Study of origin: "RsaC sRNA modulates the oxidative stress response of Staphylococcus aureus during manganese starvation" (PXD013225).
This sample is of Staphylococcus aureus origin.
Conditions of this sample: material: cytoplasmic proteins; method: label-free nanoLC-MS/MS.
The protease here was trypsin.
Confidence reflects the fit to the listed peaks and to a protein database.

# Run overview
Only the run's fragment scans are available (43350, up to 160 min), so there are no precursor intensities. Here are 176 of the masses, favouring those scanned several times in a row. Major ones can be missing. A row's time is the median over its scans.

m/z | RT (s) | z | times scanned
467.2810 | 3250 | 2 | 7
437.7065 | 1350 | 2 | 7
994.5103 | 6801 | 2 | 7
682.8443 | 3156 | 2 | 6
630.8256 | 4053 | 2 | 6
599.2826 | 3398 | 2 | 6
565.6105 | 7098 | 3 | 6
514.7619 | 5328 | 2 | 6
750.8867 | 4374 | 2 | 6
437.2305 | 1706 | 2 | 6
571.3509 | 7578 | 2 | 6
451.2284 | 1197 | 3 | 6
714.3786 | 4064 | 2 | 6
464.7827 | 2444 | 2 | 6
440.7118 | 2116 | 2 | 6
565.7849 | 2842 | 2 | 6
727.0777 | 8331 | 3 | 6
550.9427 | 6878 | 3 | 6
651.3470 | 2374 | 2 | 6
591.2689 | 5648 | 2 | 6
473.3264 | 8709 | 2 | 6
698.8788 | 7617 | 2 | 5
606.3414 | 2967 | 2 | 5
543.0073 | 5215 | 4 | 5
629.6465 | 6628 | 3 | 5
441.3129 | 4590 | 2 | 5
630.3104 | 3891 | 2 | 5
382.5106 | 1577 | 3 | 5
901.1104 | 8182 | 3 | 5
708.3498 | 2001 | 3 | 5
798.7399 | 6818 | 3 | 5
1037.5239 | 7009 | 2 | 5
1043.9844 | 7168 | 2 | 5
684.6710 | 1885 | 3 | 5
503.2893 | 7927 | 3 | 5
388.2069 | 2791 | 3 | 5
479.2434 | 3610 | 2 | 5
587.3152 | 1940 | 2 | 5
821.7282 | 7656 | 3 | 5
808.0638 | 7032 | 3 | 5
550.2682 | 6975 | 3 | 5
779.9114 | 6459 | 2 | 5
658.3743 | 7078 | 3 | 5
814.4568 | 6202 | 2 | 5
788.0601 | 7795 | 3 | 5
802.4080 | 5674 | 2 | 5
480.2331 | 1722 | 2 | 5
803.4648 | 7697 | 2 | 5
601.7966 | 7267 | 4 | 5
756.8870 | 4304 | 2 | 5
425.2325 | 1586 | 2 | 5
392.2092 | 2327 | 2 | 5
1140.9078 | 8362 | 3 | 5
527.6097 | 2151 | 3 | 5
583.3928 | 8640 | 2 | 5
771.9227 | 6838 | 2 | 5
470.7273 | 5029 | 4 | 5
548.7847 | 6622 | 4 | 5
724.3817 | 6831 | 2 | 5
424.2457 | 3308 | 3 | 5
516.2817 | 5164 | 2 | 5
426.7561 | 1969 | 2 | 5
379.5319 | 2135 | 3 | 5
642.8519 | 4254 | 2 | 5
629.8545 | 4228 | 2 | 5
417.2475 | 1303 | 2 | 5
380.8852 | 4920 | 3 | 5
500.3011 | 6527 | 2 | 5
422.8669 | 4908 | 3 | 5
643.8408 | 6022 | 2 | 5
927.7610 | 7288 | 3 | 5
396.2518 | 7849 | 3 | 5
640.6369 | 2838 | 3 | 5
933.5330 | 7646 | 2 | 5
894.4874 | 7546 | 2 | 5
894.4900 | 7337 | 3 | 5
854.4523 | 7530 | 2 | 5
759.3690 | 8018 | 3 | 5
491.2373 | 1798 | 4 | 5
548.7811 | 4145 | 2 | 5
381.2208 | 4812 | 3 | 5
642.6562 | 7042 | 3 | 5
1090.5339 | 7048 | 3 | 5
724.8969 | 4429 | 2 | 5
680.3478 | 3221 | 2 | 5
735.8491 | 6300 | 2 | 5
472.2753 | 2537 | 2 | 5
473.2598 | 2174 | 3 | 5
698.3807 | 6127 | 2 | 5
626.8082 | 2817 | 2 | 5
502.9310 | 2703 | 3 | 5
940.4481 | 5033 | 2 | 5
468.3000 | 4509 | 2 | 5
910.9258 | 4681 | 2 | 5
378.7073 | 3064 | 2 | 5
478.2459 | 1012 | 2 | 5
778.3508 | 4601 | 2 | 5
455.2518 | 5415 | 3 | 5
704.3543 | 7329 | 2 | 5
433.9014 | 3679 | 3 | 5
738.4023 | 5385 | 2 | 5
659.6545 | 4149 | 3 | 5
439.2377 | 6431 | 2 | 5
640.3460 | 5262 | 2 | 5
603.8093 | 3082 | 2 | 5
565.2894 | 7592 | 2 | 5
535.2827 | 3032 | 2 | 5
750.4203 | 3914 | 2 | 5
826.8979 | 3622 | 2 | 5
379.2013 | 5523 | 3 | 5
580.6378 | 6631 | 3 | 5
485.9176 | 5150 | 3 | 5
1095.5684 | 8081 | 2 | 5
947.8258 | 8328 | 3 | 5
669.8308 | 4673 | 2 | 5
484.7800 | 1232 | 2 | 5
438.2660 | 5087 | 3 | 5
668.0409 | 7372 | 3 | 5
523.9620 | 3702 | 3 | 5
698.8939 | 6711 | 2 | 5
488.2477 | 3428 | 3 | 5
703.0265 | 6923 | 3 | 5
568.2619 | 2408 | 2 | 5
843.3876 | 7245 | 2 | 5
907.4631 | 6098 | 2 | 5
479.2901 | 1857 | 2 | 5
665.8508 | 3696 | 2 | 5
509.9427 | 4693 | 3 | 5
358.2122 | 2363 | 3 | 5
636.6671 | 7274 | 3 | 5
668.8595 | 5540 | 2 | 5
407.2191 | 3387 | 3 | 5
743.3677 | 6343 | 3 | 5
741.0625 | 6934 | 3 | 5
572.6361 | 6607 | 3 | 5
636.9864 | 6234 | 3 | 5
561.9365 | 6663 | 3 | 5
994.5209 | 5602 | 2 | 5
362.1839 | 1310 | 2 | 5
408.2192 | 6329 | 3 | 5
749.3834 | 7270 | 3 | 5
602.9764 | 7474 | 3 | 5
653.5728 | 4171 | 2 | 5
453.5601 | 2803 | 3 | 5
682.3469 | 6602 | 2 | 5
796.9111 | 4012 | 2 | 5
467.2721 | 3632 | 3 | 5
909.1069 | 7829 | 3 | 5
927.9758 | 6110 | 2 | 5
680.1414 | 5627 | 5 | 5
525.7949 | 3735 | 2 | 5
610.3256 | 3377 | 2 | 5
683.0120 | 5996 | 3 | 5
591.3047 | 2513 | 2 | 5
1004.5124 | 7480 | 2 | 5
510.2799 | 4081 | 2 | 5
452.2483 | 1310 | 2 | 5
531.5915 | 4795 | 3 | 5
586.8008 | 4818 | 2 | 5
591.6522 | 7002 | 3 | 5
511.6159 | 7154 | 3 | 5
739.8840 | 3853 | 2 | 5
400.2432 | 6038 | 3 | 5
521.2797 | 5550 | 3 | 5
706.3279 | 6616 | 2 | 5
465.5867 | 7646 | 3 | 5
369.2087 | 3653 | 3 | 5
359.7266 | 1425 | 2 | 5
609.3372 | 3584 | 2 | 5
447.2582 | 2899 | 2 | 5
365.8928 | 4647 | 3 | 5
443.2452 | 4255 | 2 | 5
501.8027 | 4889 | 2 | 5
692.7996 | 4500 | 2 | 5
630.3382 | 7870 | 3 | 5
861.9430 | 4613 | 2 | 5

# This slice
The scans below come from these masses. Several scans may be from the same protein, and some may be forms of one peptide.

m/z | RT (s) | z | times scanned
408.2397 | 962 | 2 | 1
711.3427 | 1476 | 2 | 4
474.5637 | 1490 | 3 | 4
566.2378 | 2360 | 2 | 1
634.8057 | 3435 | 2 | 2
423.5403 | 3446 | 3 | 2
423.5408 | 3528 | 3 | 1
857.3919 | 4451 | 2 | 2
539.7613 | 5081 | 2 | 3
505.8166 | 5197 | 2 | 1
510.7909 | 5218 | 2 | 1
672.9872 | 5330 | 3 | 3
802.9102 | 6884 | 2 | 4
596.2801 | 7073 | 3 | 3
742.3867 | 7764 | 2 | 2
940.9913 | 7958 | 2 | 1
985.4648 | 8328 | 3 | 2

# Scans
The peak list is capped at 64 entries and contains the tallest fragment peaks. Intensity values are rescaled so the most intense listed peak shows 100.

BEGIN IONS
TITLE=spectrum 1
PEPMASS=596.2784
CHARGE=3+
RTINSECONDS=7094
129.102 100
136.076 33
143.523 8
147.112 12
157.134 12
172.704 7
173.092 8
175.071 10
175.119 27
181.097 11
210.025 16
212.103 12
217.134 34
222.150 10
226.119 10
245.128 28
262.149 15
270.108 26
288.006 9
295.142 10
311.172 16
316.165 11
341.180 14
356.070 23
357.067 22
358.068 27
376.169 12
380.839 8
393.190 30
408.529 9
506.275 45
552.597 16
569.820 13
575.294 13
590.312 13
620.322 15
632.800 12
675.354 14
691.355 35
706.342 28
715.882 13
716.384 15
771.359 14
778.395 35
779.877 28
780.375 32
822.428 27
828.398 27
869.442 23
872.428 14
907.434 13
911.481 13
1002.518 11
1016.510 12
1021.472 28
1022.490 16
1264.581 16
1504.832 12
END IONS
Proposed sequence: MPFFDKNESGQLMSR
ID confidence: very high
Peak labels:
175.119: y1
262.149: y2
393.190: y3
506.275: y4
691.355: y6
778.395: y7
907.434: y8
1021.472: y9
575.294: y10²⁺
1264.581: y11
632.800: y11²⁺
706.342: y12²⁺
779.877: y13²⁺
828.398: y14²⁺
552.597: y14³⁺
376.169: b3
245.128: y2-NH3
771.359: y13-NH3²⁺
780.375: y13²⁺ isotope

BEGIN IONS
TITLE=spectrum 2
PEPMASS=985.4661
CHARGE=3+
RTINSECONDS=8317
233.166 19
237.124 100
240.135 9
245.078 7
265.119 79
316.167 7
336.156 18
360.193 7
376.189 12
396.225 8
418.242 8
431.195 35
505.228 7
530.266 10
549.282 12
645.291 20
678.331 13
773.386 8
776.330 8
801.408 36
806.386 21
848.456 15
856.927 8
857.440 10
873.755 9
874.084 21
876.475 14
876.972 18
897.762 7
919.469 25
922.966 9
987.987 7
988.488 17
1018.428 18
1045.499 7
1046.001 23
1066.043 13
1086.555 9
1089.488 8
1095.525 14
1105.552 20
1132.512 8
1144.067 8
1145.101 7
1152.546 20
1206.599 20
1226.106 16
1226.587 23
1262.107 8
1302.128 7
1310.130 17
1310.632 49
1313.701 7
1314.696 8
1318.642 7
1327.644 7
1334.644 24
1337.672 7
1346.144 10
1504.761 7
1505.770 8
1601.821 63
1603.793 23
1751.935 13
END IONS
Proposed sequence: TYAPAFDVDMNQPGIQTWLQEMKDR
ID confidence: very high
Peak labels:
418.242: y3
549.282: y4
678.331: y5
806.386: y6
919.469: y7
1105.552: y8
1206.599: y9
1334.644: y10
1504.761: y12
1601.821: y13
801.408: y13²⁺
987.987: y16²⁺
1045.499: y17²⁺
1152.546: y19²⁺
1310.130: y22²⁺
873.755: y22³⁺
265.119: b2
336.156: b3
856.927: y14-NH3²⁺
237.124: a2
240.135: APA internal
316.167: PAF internal
396.225: QPGI internal
431.195: PAFD internal
530.266: PAFDV internal
645.291: PAFDVD internal
874.084: y22³⁺ isotope
988.488: y16²⁺ isotope
1310.632: y22²⁺ isotope
1505.770: y12 isotope

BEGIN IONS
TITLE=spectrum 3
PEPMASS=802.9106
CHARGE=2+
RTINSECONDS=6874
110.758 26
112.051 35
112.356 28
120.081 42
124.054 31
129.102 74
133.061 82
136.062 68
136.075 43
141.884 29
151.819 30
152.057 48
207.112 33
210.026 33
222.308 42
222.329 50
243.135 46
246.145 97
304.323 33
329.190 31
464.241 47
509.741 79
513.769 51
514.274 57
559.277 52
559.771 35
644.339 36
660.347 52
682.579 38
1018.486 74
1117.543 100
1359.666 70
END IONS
Proposed sequence: QLRPYEAC(cam)VIELN
ID confidence: high
Peak labels:
133.061: y1
246.145: y2
1018.486: b8
509.741: b8²⁺
1117.543: b9
559.277: b9²⁺
1359.666: b11
136.075: imm Y

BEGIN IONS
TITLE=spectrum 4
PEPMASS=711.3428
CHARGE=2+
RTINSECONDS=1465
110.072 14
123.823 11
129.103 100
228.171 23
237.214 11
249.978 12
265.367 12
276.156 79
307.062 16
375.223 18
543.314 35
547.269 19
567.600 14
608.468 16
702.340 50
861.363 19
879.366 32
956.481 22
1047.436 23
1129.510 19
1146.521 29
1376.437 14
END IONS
Proposed sequence: EAQHGNNQPAVKE
ID confidence: high
Peak labels:
276.156: y2
375.223: y3
543.314: y5
956.481: y9
547.269: y10²⁺
879.366: b8
1146.521: b11
861.363: b8-H2O
1129.510: b11-NH3
702.340: parent-H2O²⁺
228.171: VK internal
110.072: imm H

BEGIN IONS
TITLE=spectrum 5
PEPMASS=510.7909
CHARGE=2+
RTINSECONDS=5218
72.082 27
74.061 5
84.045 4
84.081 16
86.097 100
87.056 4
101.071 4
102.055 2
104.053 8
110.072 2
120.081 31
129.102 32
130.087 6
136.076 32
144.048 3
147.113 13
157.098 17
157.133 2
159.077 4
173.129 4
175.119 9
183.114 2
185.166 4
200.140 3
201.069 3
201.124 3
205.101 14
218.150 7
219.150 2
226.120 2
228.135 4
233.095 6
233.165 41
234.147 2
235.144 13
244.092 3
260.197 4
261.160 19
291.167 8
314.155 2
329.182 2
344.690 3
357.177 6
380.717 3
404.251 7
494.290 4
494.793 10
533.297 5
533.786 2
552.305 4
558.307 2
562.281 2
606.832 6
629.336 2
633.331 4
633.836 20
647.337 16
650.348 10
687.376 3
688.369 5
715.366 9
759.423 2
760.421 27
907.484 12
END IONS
Proposed sequence: IFINEIGSK
ID confidence: very high
Peak labels:
147.113: y1
234.147: y2
291.167: y3
404.251: y4
533.297: y5
647.337: y6
760.421: y7
380.717: y7²⁺
907.484: y8
261.160: b2
129.102: y1-H2O
130.087: y1-NH3
233.165: a2
200.140: IN-CO internal
228.135: IN internal
244.092: NE internal
357.177: INE internal
84.045: imm E-H2O
84.081: imm K-NH3
86.097: imm L/I
87.056: imm N
102.055: imm E
120.081: imm F

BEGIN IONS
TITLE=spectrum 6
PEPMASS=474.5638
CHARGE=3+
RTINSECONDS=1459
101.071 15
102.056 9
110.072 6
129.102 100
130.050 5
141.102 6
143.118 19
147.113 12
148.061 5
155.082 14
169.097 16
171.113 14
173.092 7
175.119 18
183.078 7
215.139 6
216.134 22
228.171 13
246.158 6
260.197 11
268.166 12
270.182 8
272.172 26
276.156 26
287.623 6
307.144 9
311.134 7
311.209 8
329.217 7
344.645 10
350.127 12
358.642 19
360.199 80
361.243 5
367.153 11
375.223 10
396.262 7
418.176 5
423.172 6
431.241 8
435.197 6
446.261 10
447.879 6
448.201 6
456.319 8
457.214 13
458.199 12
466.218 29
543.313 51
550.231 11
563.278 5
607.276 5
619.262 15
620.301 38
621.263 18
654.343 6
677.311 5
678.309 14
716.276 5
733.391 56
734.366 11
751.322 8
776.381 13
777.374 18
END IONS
Same neutral mass as scan 4, in a different charge state and at about the same time. Recurring here: scan 4's y2, y3 and y5.
Proposed sequence: EAQHGNNQPAVKE
ID confidence: very high
Peak labels:
148.061: y1
276.156: y2
375.223: y3
446.261: y4
543.313: y5
130.050: y1-H2O
654.343: y6-NH3
183.078: b2-H2O
311.134: b3-H2O
619.262: b6-H2O
367.153: b7-H2O²⁺
102.056: a1
173.092: a2
101.071: imm Q
110.072: imm H

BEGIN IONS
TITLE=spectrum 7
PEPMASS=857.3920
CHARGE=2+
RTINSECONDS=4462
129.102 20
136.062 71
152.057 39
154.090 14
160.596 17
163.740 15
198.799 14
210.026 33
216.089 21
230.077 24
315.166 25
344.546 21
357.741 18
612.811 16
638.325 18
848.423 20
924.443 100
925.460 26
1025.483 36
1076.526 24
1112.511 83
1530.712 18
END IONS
Proposed sequence: GDGLC(cam)VSTPSGSTAYNK
ID confidence: high
Peak labels:
924.443: y9
1025.483: y10
1112.511: y11
230.077: b3
129.102: y1-H2O

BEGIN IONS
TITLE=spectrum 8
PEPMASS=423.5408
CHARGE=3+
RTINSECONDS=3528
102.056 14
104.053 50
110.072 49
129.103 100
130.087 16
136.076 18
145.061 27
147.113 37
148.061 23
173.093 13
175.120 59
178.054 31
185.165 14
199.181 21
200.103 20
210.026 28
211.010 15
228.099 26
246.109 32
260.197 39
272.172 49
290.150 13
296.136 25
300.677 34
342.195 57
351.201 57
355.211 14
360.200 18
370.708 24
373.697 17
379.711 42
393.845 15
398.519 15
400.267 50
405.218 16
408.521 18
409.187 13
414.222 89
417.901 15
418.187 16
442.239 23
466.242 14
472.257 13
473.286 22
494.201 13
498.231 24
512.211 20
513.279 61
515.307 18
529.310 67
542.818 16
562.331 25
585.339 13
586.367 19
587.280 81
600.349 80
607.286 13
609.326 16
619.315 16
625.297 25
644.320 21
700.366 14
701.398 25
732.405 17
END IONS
Proposed sequence: GTHSELMASHAK
ID confidence: very high
Peak labels:
147.113: y1
355.211: y3
442.239: y4
513.279: y5
644.320: y6
296.136: b3
512.211: b5
625.297: b6
129.103: y1-H2O
130.087: y1-NH3
494.201: b5-H2O
607.286: b6-H2O
102.056: imm E
104.053: imm M
110.072: imm H

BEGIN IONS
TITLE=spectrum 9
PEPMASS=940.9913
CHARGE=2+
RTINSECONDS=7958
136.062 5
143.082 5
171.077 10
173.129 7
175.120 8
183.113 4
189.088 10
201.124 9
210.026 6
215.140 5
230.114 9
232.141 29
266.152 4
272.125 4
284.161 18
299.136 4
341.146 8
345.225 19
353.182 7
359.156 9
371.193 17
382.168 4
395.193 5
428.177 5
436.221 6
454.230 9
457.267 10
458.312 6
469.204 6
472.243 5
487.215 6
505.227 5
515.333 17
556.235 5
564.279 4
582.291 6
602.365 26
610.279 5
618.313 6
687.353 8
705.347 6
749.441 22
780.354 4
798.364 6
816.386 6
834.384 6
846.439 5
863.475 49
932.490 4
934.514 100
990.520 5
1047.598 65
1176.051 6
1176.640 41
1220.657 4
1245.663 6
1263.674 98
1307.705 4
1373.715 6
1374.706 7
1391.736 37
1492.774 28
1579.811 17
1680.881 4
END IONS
Proposed sequence: ISTSTQSEIANFSGLLGR
ID confidence: very high
Peak labels:
175.120: y1
232.141: y2
345.225: y3
458.312: y4
515.333: y5
602.365: y6
749.441: y7
863.475: y8
934.514: y9
1047.598: y10
1176.640: y11
1263.674: y12
1391.736: y13
1492.774: y14
1579.811: y15
201.124: b2
618.313: b6
705.347: b7
834.384: b8
1245.663: y12-H2O
1373.715: y13-H2O
1374.706: y13-NH3
183.113: b2-H2O
284.161: b3-H2O
371.193: b4-H2O
472.243: b5-H2O
173.129: a2
932.490: parent-NH3²⁺
171.077: ST-H2O internal
189.088: ST internal
230.114: TQ internal

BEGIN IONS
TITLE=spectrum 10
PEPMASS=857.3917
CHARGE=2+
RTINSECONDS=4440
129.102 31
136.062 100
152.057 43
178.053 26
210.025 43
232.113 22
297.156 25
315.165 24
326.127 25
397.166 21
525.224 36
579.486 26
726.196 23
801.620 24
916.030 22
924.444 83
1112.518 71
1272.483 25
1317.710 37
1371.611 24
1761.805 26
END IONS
Proposed sequence: GDGLC(cam)VSTPSGSTAYNK
ID confidence: low
Peak labels:
924.444: y9
1112.518: y11
1371.611: y13
129.102: y1-H2O

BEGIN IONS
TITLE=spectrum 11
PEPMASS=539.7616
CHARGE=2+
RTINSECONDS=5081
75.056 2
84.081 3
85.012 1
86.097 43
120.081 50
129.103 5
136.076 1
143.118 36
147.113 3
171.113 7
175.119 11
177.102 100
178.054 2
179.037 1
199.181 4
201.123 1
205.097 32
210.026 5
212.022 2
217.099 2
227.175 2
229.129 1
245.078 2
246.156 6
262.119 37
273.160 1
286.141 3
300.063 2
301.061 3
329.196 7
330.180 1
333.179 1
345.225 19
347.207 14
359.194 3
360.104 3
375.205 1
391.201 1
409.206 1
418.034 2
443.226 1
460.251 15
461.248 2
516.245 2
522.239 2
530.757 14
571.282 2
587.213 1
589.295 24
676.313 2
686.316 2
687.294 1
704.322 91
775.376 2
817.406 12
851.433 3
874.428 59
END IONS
Proposed sequence: GFGIDEDVAR
ID confidence: very high
Peak labels:
175.119: y1
246.156: y2
345.225: y3
460.251: y4
589.295: y5
704.322: y6
817.406: y7
409.206: y7²⁺
874.428: y8
205.097: b2
262.119: b3
375.205: b4
229.129: y2-NH3
443.226: y4-NH3
571.282: y5-H2O
686.316: y6-H2O
687.294: y6-NH3
177.102: a2
347.207: a4
530.757: parent-H2O²⁺
143.118: GI-CO internal
171.113: GI internal
245.078: DE internal
286.141: GID internal
360.104: DED internal
86.097: imm L/I
120.081: imm F

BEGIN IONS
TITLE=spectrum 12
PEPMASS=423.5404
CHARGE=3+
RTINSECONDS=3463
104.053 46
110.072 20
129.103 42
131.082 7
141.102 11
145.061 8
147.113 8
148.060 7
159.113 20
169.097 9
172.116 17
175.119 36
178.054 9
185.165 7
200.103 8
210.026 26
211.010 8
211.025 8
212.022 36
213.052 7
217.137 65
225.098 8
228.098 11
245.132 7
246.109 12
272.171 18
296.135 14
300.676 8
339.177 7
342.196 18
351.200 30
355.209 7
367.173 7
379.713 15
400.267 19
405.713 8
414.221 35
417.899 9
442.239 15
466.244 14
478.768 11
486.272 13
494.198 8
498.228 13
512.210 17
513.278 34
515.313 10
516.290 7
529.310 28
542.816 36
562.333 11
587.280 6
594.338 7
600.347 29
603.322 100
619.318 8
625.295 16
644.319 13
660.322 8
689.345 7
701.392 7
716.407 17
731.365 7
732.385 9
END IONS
Same precursor as scan 8. The peaks in common include scan 8's b3, b5, b6, y1, y3, y4, y5 and y6.
Proposed sequence: GTHSELMASHAK
ID confidence: very high
Peak labels:
147.113: y1
355.209: y3
442.239: y4
513.278: y5
644.319: y6
296.135: b3
512.210: b5
625.295: b6
129.103: y1-H2O
494.198: b5-H2O
131.082: a2
104.053: imm M
110.072: imm H

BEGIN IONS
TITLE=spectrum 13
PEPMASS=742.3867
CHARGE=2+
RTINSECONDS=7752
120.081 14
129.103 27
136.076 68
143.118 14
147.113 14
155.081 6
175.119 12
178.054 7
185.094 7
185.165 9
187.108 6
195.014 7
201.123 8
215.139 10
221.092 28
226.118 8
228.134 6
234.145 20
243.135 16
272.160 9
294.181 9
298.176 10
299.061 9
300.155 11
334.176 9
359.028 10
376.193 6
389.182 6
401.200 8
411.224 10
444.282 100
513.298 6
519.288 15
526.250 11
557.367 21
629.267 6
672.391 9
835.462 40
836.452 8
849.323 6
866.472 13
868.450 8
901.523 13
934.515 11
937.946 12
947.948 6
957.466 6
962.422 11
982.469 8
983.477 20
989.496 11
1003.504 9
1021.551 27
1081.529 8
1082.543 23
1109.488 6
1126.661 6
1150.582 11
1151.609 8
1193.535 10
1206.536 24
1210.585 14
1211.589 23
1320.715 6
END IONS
Proposed sequence: YGLESVYDIPLSK
ID confidence: very high
Peak labels:
147.113: y1
234.145: y2
444.282: y4
557.367: y5
672.391: y6
835.462: y7
934.515: y8
1021.551: y9
1150.582: y10
1320.715: y12
221.092: b2
334.176: b3
129.103: y1-H2O
187.108: SV internal
201.123: LS internal
215.139: LE-CO internal
243.135: LE internal
298.176: PLS internal
300.155: GLE internal
136.076: imm Y

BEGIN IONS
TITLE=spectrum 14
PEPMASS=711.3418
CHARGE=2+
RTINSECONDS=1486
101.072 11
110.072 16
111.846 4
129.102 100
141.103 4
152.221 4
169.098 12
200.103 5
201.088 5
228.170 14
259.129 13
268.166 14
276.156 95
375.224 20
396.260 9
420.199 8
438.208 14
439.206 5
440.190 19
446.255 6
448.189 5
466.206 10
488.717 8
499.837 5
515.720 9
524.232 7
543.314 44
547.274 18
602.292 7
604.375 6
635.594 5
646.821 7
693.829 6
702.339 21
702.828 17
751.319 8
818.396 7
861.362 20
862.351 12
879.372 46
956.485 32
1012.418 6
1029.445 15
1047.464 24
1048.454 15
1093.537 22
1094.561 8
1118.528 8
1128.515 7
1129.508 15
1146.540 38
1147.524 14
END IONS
Same neutral mass as scan 6, at another charge and at about the same time. Shared peaks include that scan's y2, y3 and y5.
Proposed sequence: EAQHGNNQPAVKE
ID confidence: very high
Peak labels:
276.156: y2
375.224: y3
543.314: y5
956.485: y9
1093.537: y10
547.274: y10²⁺
646.821: y12²⁺
201.088: b2
466.206: b4
751.319: b7
879.372: b8
440.190: b8²⁺
488.717: b9²⁺
1047.464: b10
524.232: b10²⁺
1146.540: b11
259.129: y2-NH3
602.292: y11-H2O²⁺
861.362: b8-H2O
862.351: b8-NH3
1029.445: b10-H2O
515.720: b10-NH3²⁺
1128.515: b11-H2O
1129.508: b11-NH3
438.208: a4
702.339: parent-H2O²⁺
702.828: parent-NH3²⁺
141.103: PA-CO internal
169.098: PA internal
200.103: AQ internal
228.170: VK internal
268.166: PAV internal
396.260: PAVK internal
101.072: imm Q
110.072: imm H

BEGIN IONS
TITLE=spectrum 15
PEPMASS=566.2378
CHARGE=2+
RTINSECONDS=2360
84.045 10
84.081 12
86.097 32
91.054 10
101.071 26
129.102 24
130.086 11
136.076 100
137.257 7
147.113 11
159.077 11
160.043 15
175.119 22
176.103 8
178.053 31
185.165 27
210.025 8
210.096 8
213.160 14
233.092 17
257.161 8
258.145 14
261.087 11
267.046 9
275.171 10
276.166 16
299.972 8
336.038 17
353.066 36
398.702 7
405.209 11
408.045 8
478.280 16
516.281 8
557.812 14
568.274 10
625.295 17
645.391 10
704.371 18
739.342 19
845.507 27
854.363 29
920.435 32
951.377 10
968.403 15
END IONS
Proposed sequence: YNDNGYETR
ID confidence: very high
Peak labels:
175.119: y1
276.166: y2
405.209: y3
568.274: y4
625.295: y5
739.342: y6
854.363: y7
968.403: y8
951.377: y8-NH3
261.087: b2-NH3
84.045: imm E-H2O
136.076: imm Y

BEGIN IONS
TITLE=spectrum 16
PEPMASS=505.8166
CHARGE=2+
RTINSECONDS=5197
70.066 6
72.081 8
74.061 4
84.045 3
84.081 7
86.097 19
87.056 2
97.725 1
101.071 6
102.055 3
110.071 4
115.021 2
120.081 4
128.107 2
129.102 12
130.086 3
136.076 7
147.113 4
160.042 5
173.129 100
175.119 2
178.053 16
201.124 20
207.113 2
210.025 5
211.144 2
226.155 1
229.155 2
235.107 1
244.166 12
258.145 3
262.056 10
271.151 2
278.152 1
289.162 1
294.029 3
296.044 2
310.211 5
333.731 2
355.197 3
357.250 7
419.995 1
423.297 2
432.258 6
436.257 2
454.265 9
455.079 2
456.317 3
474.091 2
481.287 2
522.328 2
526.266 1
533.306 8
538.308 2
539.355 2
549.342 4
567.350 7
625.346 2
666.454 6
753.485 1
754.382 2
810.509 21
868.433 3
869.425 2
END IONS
Proposed sequence: TVGSPLVLPK
ID confidence: very high
Peak labels:
147.113: y1
244.166: y2
357.250: y3
456.317: y4
666.454: y6
333.731: y6²⁺
753.485: y7
810.509: y8
201.124: b2
258.145: b3
129.102: y1-H2O
130.086: y1-NH3
226.155: y2-H2O
74.061: a1
173.129: a2
211.144: PL internal
310.211: PLV internal
355.197: GSPL internal
423.297: PLVL internal
70.066: imm P
72.081: imm V
84.081: imm K-NH3
86.097: imm L/I

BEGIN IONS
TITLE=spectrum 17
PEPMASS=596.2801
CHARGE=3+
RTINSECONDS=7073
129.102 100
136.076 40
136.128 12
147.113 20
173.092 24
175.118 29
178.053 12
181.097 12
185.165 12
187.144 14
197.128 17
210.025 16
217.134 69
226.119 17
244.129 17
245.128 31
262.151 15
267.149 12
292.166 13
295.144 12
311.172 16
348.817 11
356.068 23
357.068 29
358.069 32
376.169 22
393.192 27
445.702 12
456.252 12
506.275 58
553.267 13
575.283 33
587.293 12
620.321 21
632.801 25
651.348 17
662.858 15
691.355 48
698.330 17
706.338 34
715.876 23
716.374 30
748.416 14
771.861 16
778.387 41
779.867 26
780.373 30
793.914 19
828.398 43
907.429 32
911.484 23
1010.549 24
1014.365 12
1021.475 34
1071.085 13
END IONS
The same precursor as scan 1 and at about the same time. The peaks in common include scan 1's y7, y8, y9, y10²⁺, y11²⁺, y12²⁺, y13²⁺ and y14²⁺.
Proposed sequence: MPFFDKNESGQLMSR
ID confidence: very high
Peak labels:
175.118: y1
262.151: y2
393.192: y3
506.275: y4
691.355: y6
778.387: y7
907.429: y8
1021.475: y9
575.283: y10²⁺
632.801: y11²⁺
706.338: y12²⁺
779.867: y13²⁺
828.398: y14²⁺
376.169: b3
445.702: y8-NH3²⁺
780.373: y13²⁺ isotope

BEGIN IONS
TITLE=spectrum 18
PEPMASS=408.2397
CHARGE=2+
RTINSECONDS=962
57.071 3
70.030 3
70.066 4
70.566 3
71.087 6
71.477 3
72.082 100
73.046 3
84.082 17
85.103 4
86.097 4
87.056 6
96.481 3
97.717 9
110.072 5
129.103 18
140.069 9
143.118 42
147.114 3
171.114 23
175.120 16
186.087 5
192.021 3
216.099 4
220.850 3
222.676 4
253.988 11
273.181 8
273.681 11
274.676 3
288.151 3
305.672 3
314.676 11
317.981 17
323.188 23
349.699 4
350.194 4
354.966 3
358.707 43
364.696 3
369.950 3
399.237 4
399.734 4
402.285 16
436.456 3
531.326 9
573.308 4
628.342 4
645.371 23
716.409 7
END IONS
Proposed sequence: VANEKVR
ID confidence: very high
Peak labels:
175.120: y1
402.285: y3
531.326: y4
645.371: y5
323.188: y5²⁺
716.409: y6
358.707: y6²⁺
171.114: b2
628.342: y5-NH3
314.676: y5-NH3²⁺
349.699: y6-H2O²⁺
350.194: y6-NH3²⁺
143.118: a2
399.237: parent-H2O²⁺
186.087: AN internal
72.082: imm V
84.082: imm K-NH3
87.056: imm N

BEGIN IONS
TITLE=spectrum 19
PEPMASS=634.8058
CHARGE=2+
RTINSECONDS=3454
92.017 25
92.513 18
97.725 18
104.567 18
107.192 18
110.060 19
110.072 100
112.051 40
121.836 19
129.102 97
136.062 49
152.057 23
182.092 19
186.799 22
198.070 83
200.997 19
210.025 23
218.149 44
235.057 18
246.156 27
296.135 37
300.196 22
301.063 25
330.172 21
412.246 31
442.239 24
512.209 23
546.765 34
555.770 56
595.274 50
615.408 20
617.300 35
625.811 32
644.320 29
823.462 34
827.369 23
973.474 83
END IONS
Same neutral mass as scan 12, at another charge and at about the same time. Recurring here: that scan's b3, b5, y4 and y6.
Proposed sequence: GTHSELMASHAK
ID confidence: very high
Peak labels:
218.149: y2
442.239: y4
644.320: y6
973.474: y9
555.770: y10²⁺
296.135: b3
512.209: b5
827.369: b8
129.102: y1-H2O
546.765: y10-H2O²⁺
110.072: imm H

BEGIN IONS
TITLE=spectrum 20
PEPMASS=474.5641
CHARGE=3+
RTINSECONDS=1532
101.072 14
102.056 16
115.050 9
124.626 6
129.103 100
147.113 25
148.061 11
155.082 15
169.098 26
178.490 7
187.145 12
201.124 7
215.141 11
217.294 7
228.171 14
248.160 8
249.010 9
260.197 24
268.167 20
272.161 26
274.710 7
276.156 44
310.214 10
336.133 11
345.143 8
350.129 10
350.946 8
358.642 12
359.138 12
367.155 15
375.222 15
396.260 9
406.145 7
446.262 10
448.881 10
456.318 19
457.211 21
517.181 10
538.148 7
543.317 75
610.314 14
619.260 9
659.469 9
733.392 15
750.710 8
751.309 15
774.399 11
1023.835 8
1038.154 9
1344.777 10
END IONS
Same neutral mass as scan 4, at another charge. Shared peaks include that scan's y2, y3 and y5.
Proposed sequence: EAQHGNNQPAVKE
ID confidence: very high
Peak labels:
148.061: y1
276.156: y2
375.222: y3
446.262: y4
543.317: y5
272.161: y5²⁺
751.309: b7
619.260: b6-H2O
367.155: b7-H2O²⁺
102.056: a1
268.167: PAV internal
396.260: PAVK internal
101.072: imm Q

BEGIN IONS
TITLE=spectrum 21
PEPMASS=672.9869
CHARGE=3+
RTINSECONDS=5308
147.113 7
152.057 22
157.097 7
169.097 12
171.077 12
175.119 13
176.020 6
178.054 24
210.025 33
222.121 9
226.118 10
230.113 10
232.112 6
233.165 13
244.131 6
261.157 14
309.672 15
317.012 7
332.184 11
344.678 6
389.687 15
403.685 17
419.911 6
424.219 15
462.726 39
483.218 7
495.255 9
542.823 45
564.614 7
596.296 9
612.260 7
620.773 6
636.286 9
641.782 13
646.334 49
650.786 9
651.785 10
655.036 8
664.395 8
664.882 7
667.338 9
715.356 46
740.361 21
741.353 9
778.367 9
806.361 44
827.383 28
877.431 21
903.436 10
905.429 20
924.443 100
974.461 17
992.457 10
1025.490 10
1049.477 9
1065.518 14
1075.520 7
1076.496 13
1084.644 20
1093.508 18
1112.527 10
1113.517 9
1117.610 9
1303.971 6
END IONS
Relative to scan 7, the neutral mass is about 303.17 Da heavier. The peaks in common include scan 7's y9, y10 and y11.
Proposed sequence: FRGDGLC(cam)VSTPSGSTAYNK
ID confidence: very high
Peak labels:
147.113: y1
261.157: y2
424.219: y3
495.255: y4
596.296: y5
740.361: y7
827.383: y8
924.443: y9
462.726: y9²⁺
1025.490: y10
1112.527: y11
646.334: b6
806.361: b7
403.685: b7²⁺
905.429: b8
992.457: b9
1093.508: b10
244.131: y2-NH3
974.461: b9-H2O
1076.496: b10-NH3
778.367: a7
877.431: a8
1065.518: a10

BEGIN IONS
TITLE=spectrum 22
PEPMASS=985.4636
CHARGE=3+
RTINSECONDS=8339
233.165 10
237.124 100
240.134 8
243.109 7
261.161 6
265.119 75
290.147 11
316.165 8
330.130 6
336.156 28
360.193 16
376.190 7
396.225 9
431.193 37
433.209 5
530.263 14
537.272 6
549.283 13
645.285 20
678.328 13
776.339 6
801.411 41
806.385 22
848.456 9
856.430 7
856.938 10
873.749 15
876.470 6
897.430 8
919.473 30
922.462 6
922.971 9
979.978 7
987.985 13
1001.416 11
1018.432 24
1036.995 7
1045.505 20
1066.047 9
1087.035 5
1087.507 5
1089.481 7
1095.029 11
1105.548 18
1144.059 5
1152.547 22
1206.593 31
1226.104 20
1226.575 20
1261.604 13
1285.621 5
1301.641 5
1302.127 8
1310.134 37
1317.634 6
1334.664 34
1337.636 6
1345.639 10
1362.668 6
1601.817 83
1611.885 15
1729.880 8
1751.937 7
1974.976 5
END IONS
The same precursor as scan 2 and at about the same time. Recurring here: that scan's y10, y13, y13²⁺, y16²⁺, y17²⁺, y19²⁺, y22²⁺ and y22³⁺.
Proposed sequence: TYAPAFDVDMNQPGIQTWLQEMKDR
ID confidence: very high
Peak labels:
290.147: y2
549.283: y4
678.328: y5
806.385: y6
919.473: y7
1105.548: y8
1206.593: y9
1334.664: y10
1601.817: y13
801.411: y13²⁺
1729.880: y14
922.462: y15²⁺
1974.976: y16
987.985: y16²⁺
1045.505: y17²⁺
1095.029: y18²⁺
1152.547: y19²⁺
1261.604: y21²⁺
1310.134: y22²⁺
873.749: y22³⁺
1345.639: y23²⁺
897.430: y23³⁺
265.119: b2
336.156: b3
433.209: b4
1317.634: y10-NH3
856.430: y14-H2O²⁺
856.938: y14-NH3²⁺
1036.995: y17-NH3²⁺
237.124: a2
240.134: APA internal
243.109: NQ internal
316.165: PAF internal
330.130: DVD internal
396.225: QPGI internal
431.193: PAFD internal
530.263: PAFDV internal
922.971: y15²⁺ isotope

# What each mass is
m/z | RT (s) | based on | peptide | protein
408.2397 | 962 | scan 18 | VANEKVR | nadK
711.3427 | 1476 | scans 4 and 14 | EAQHGNNQPAVKE | glpD
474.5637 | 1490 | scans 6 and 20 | EAQHGNNQPAVKE | glpD
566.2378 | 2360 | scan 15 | YNDNGYETR | nadK
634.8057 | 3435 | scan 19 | GTHSELMASHAK | abcA
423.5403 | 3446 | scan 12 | GTHSELMASHAK | abcA
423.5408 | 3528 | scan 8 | GTHSELMASHAK | abcA
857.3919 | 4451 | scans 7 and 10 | GDGLC(cam)VSTPSGSTAYNK | nadK
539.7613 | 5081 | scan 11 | GFGIDEDVAR | glpD
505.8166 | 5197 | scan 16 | TVGSPLVLPK | nadK
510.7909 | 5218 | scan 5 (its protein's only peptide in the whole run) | IFINEIGSK | thiD (rests on one peptide)
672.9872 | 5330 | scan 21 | FRGDGLC(cam)VSTPSGSTAYNK | nadK
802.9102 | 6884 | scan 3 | QLRPYEAC(cam)VIELN | yugT
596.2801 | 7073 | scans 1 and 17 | MPFFDKNESGQLMSR | abcA
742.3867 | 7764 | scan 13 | YGLESVYDIPLSK | abcA
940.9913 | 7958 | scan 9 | ISTSTQSEIANFSGLLGR | abcA
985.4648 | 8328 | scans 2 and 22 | TYAPAFDVDMNQPGIQTWLQEMKDR | yugT

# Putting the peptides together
- Scans 1, 8, 9, 12, 13, 17 and 19: 4 peptides of AbcA (abcA, Q53614). These scans cover residues 104-118, 183-200, 394-406 and 552-563 of its 575 residues.
- Scans 2, 3 and 22: 2 peptides of Alpha-amylase (yugT, A0A0U1MNA9). These scans cover residues 221-245 and 537-549 of its 549 residues.
- Scans 4, 6, 11, 14 and 20: 2 peptides of Aerobic glycerol-3-phosphate dehydrogenase (glpD, Q99UH2). These scans cover residues 436-445 and 545-557 of its 557 residues.
- Scans 7, 15, 16, 18 and 21: 5 peptides of NAD kinase (nadK, P65776). These scans cover residues 109-117, 148-166, 195-204 and 239-245 of its 269 residues. Scan 10 may belong here too.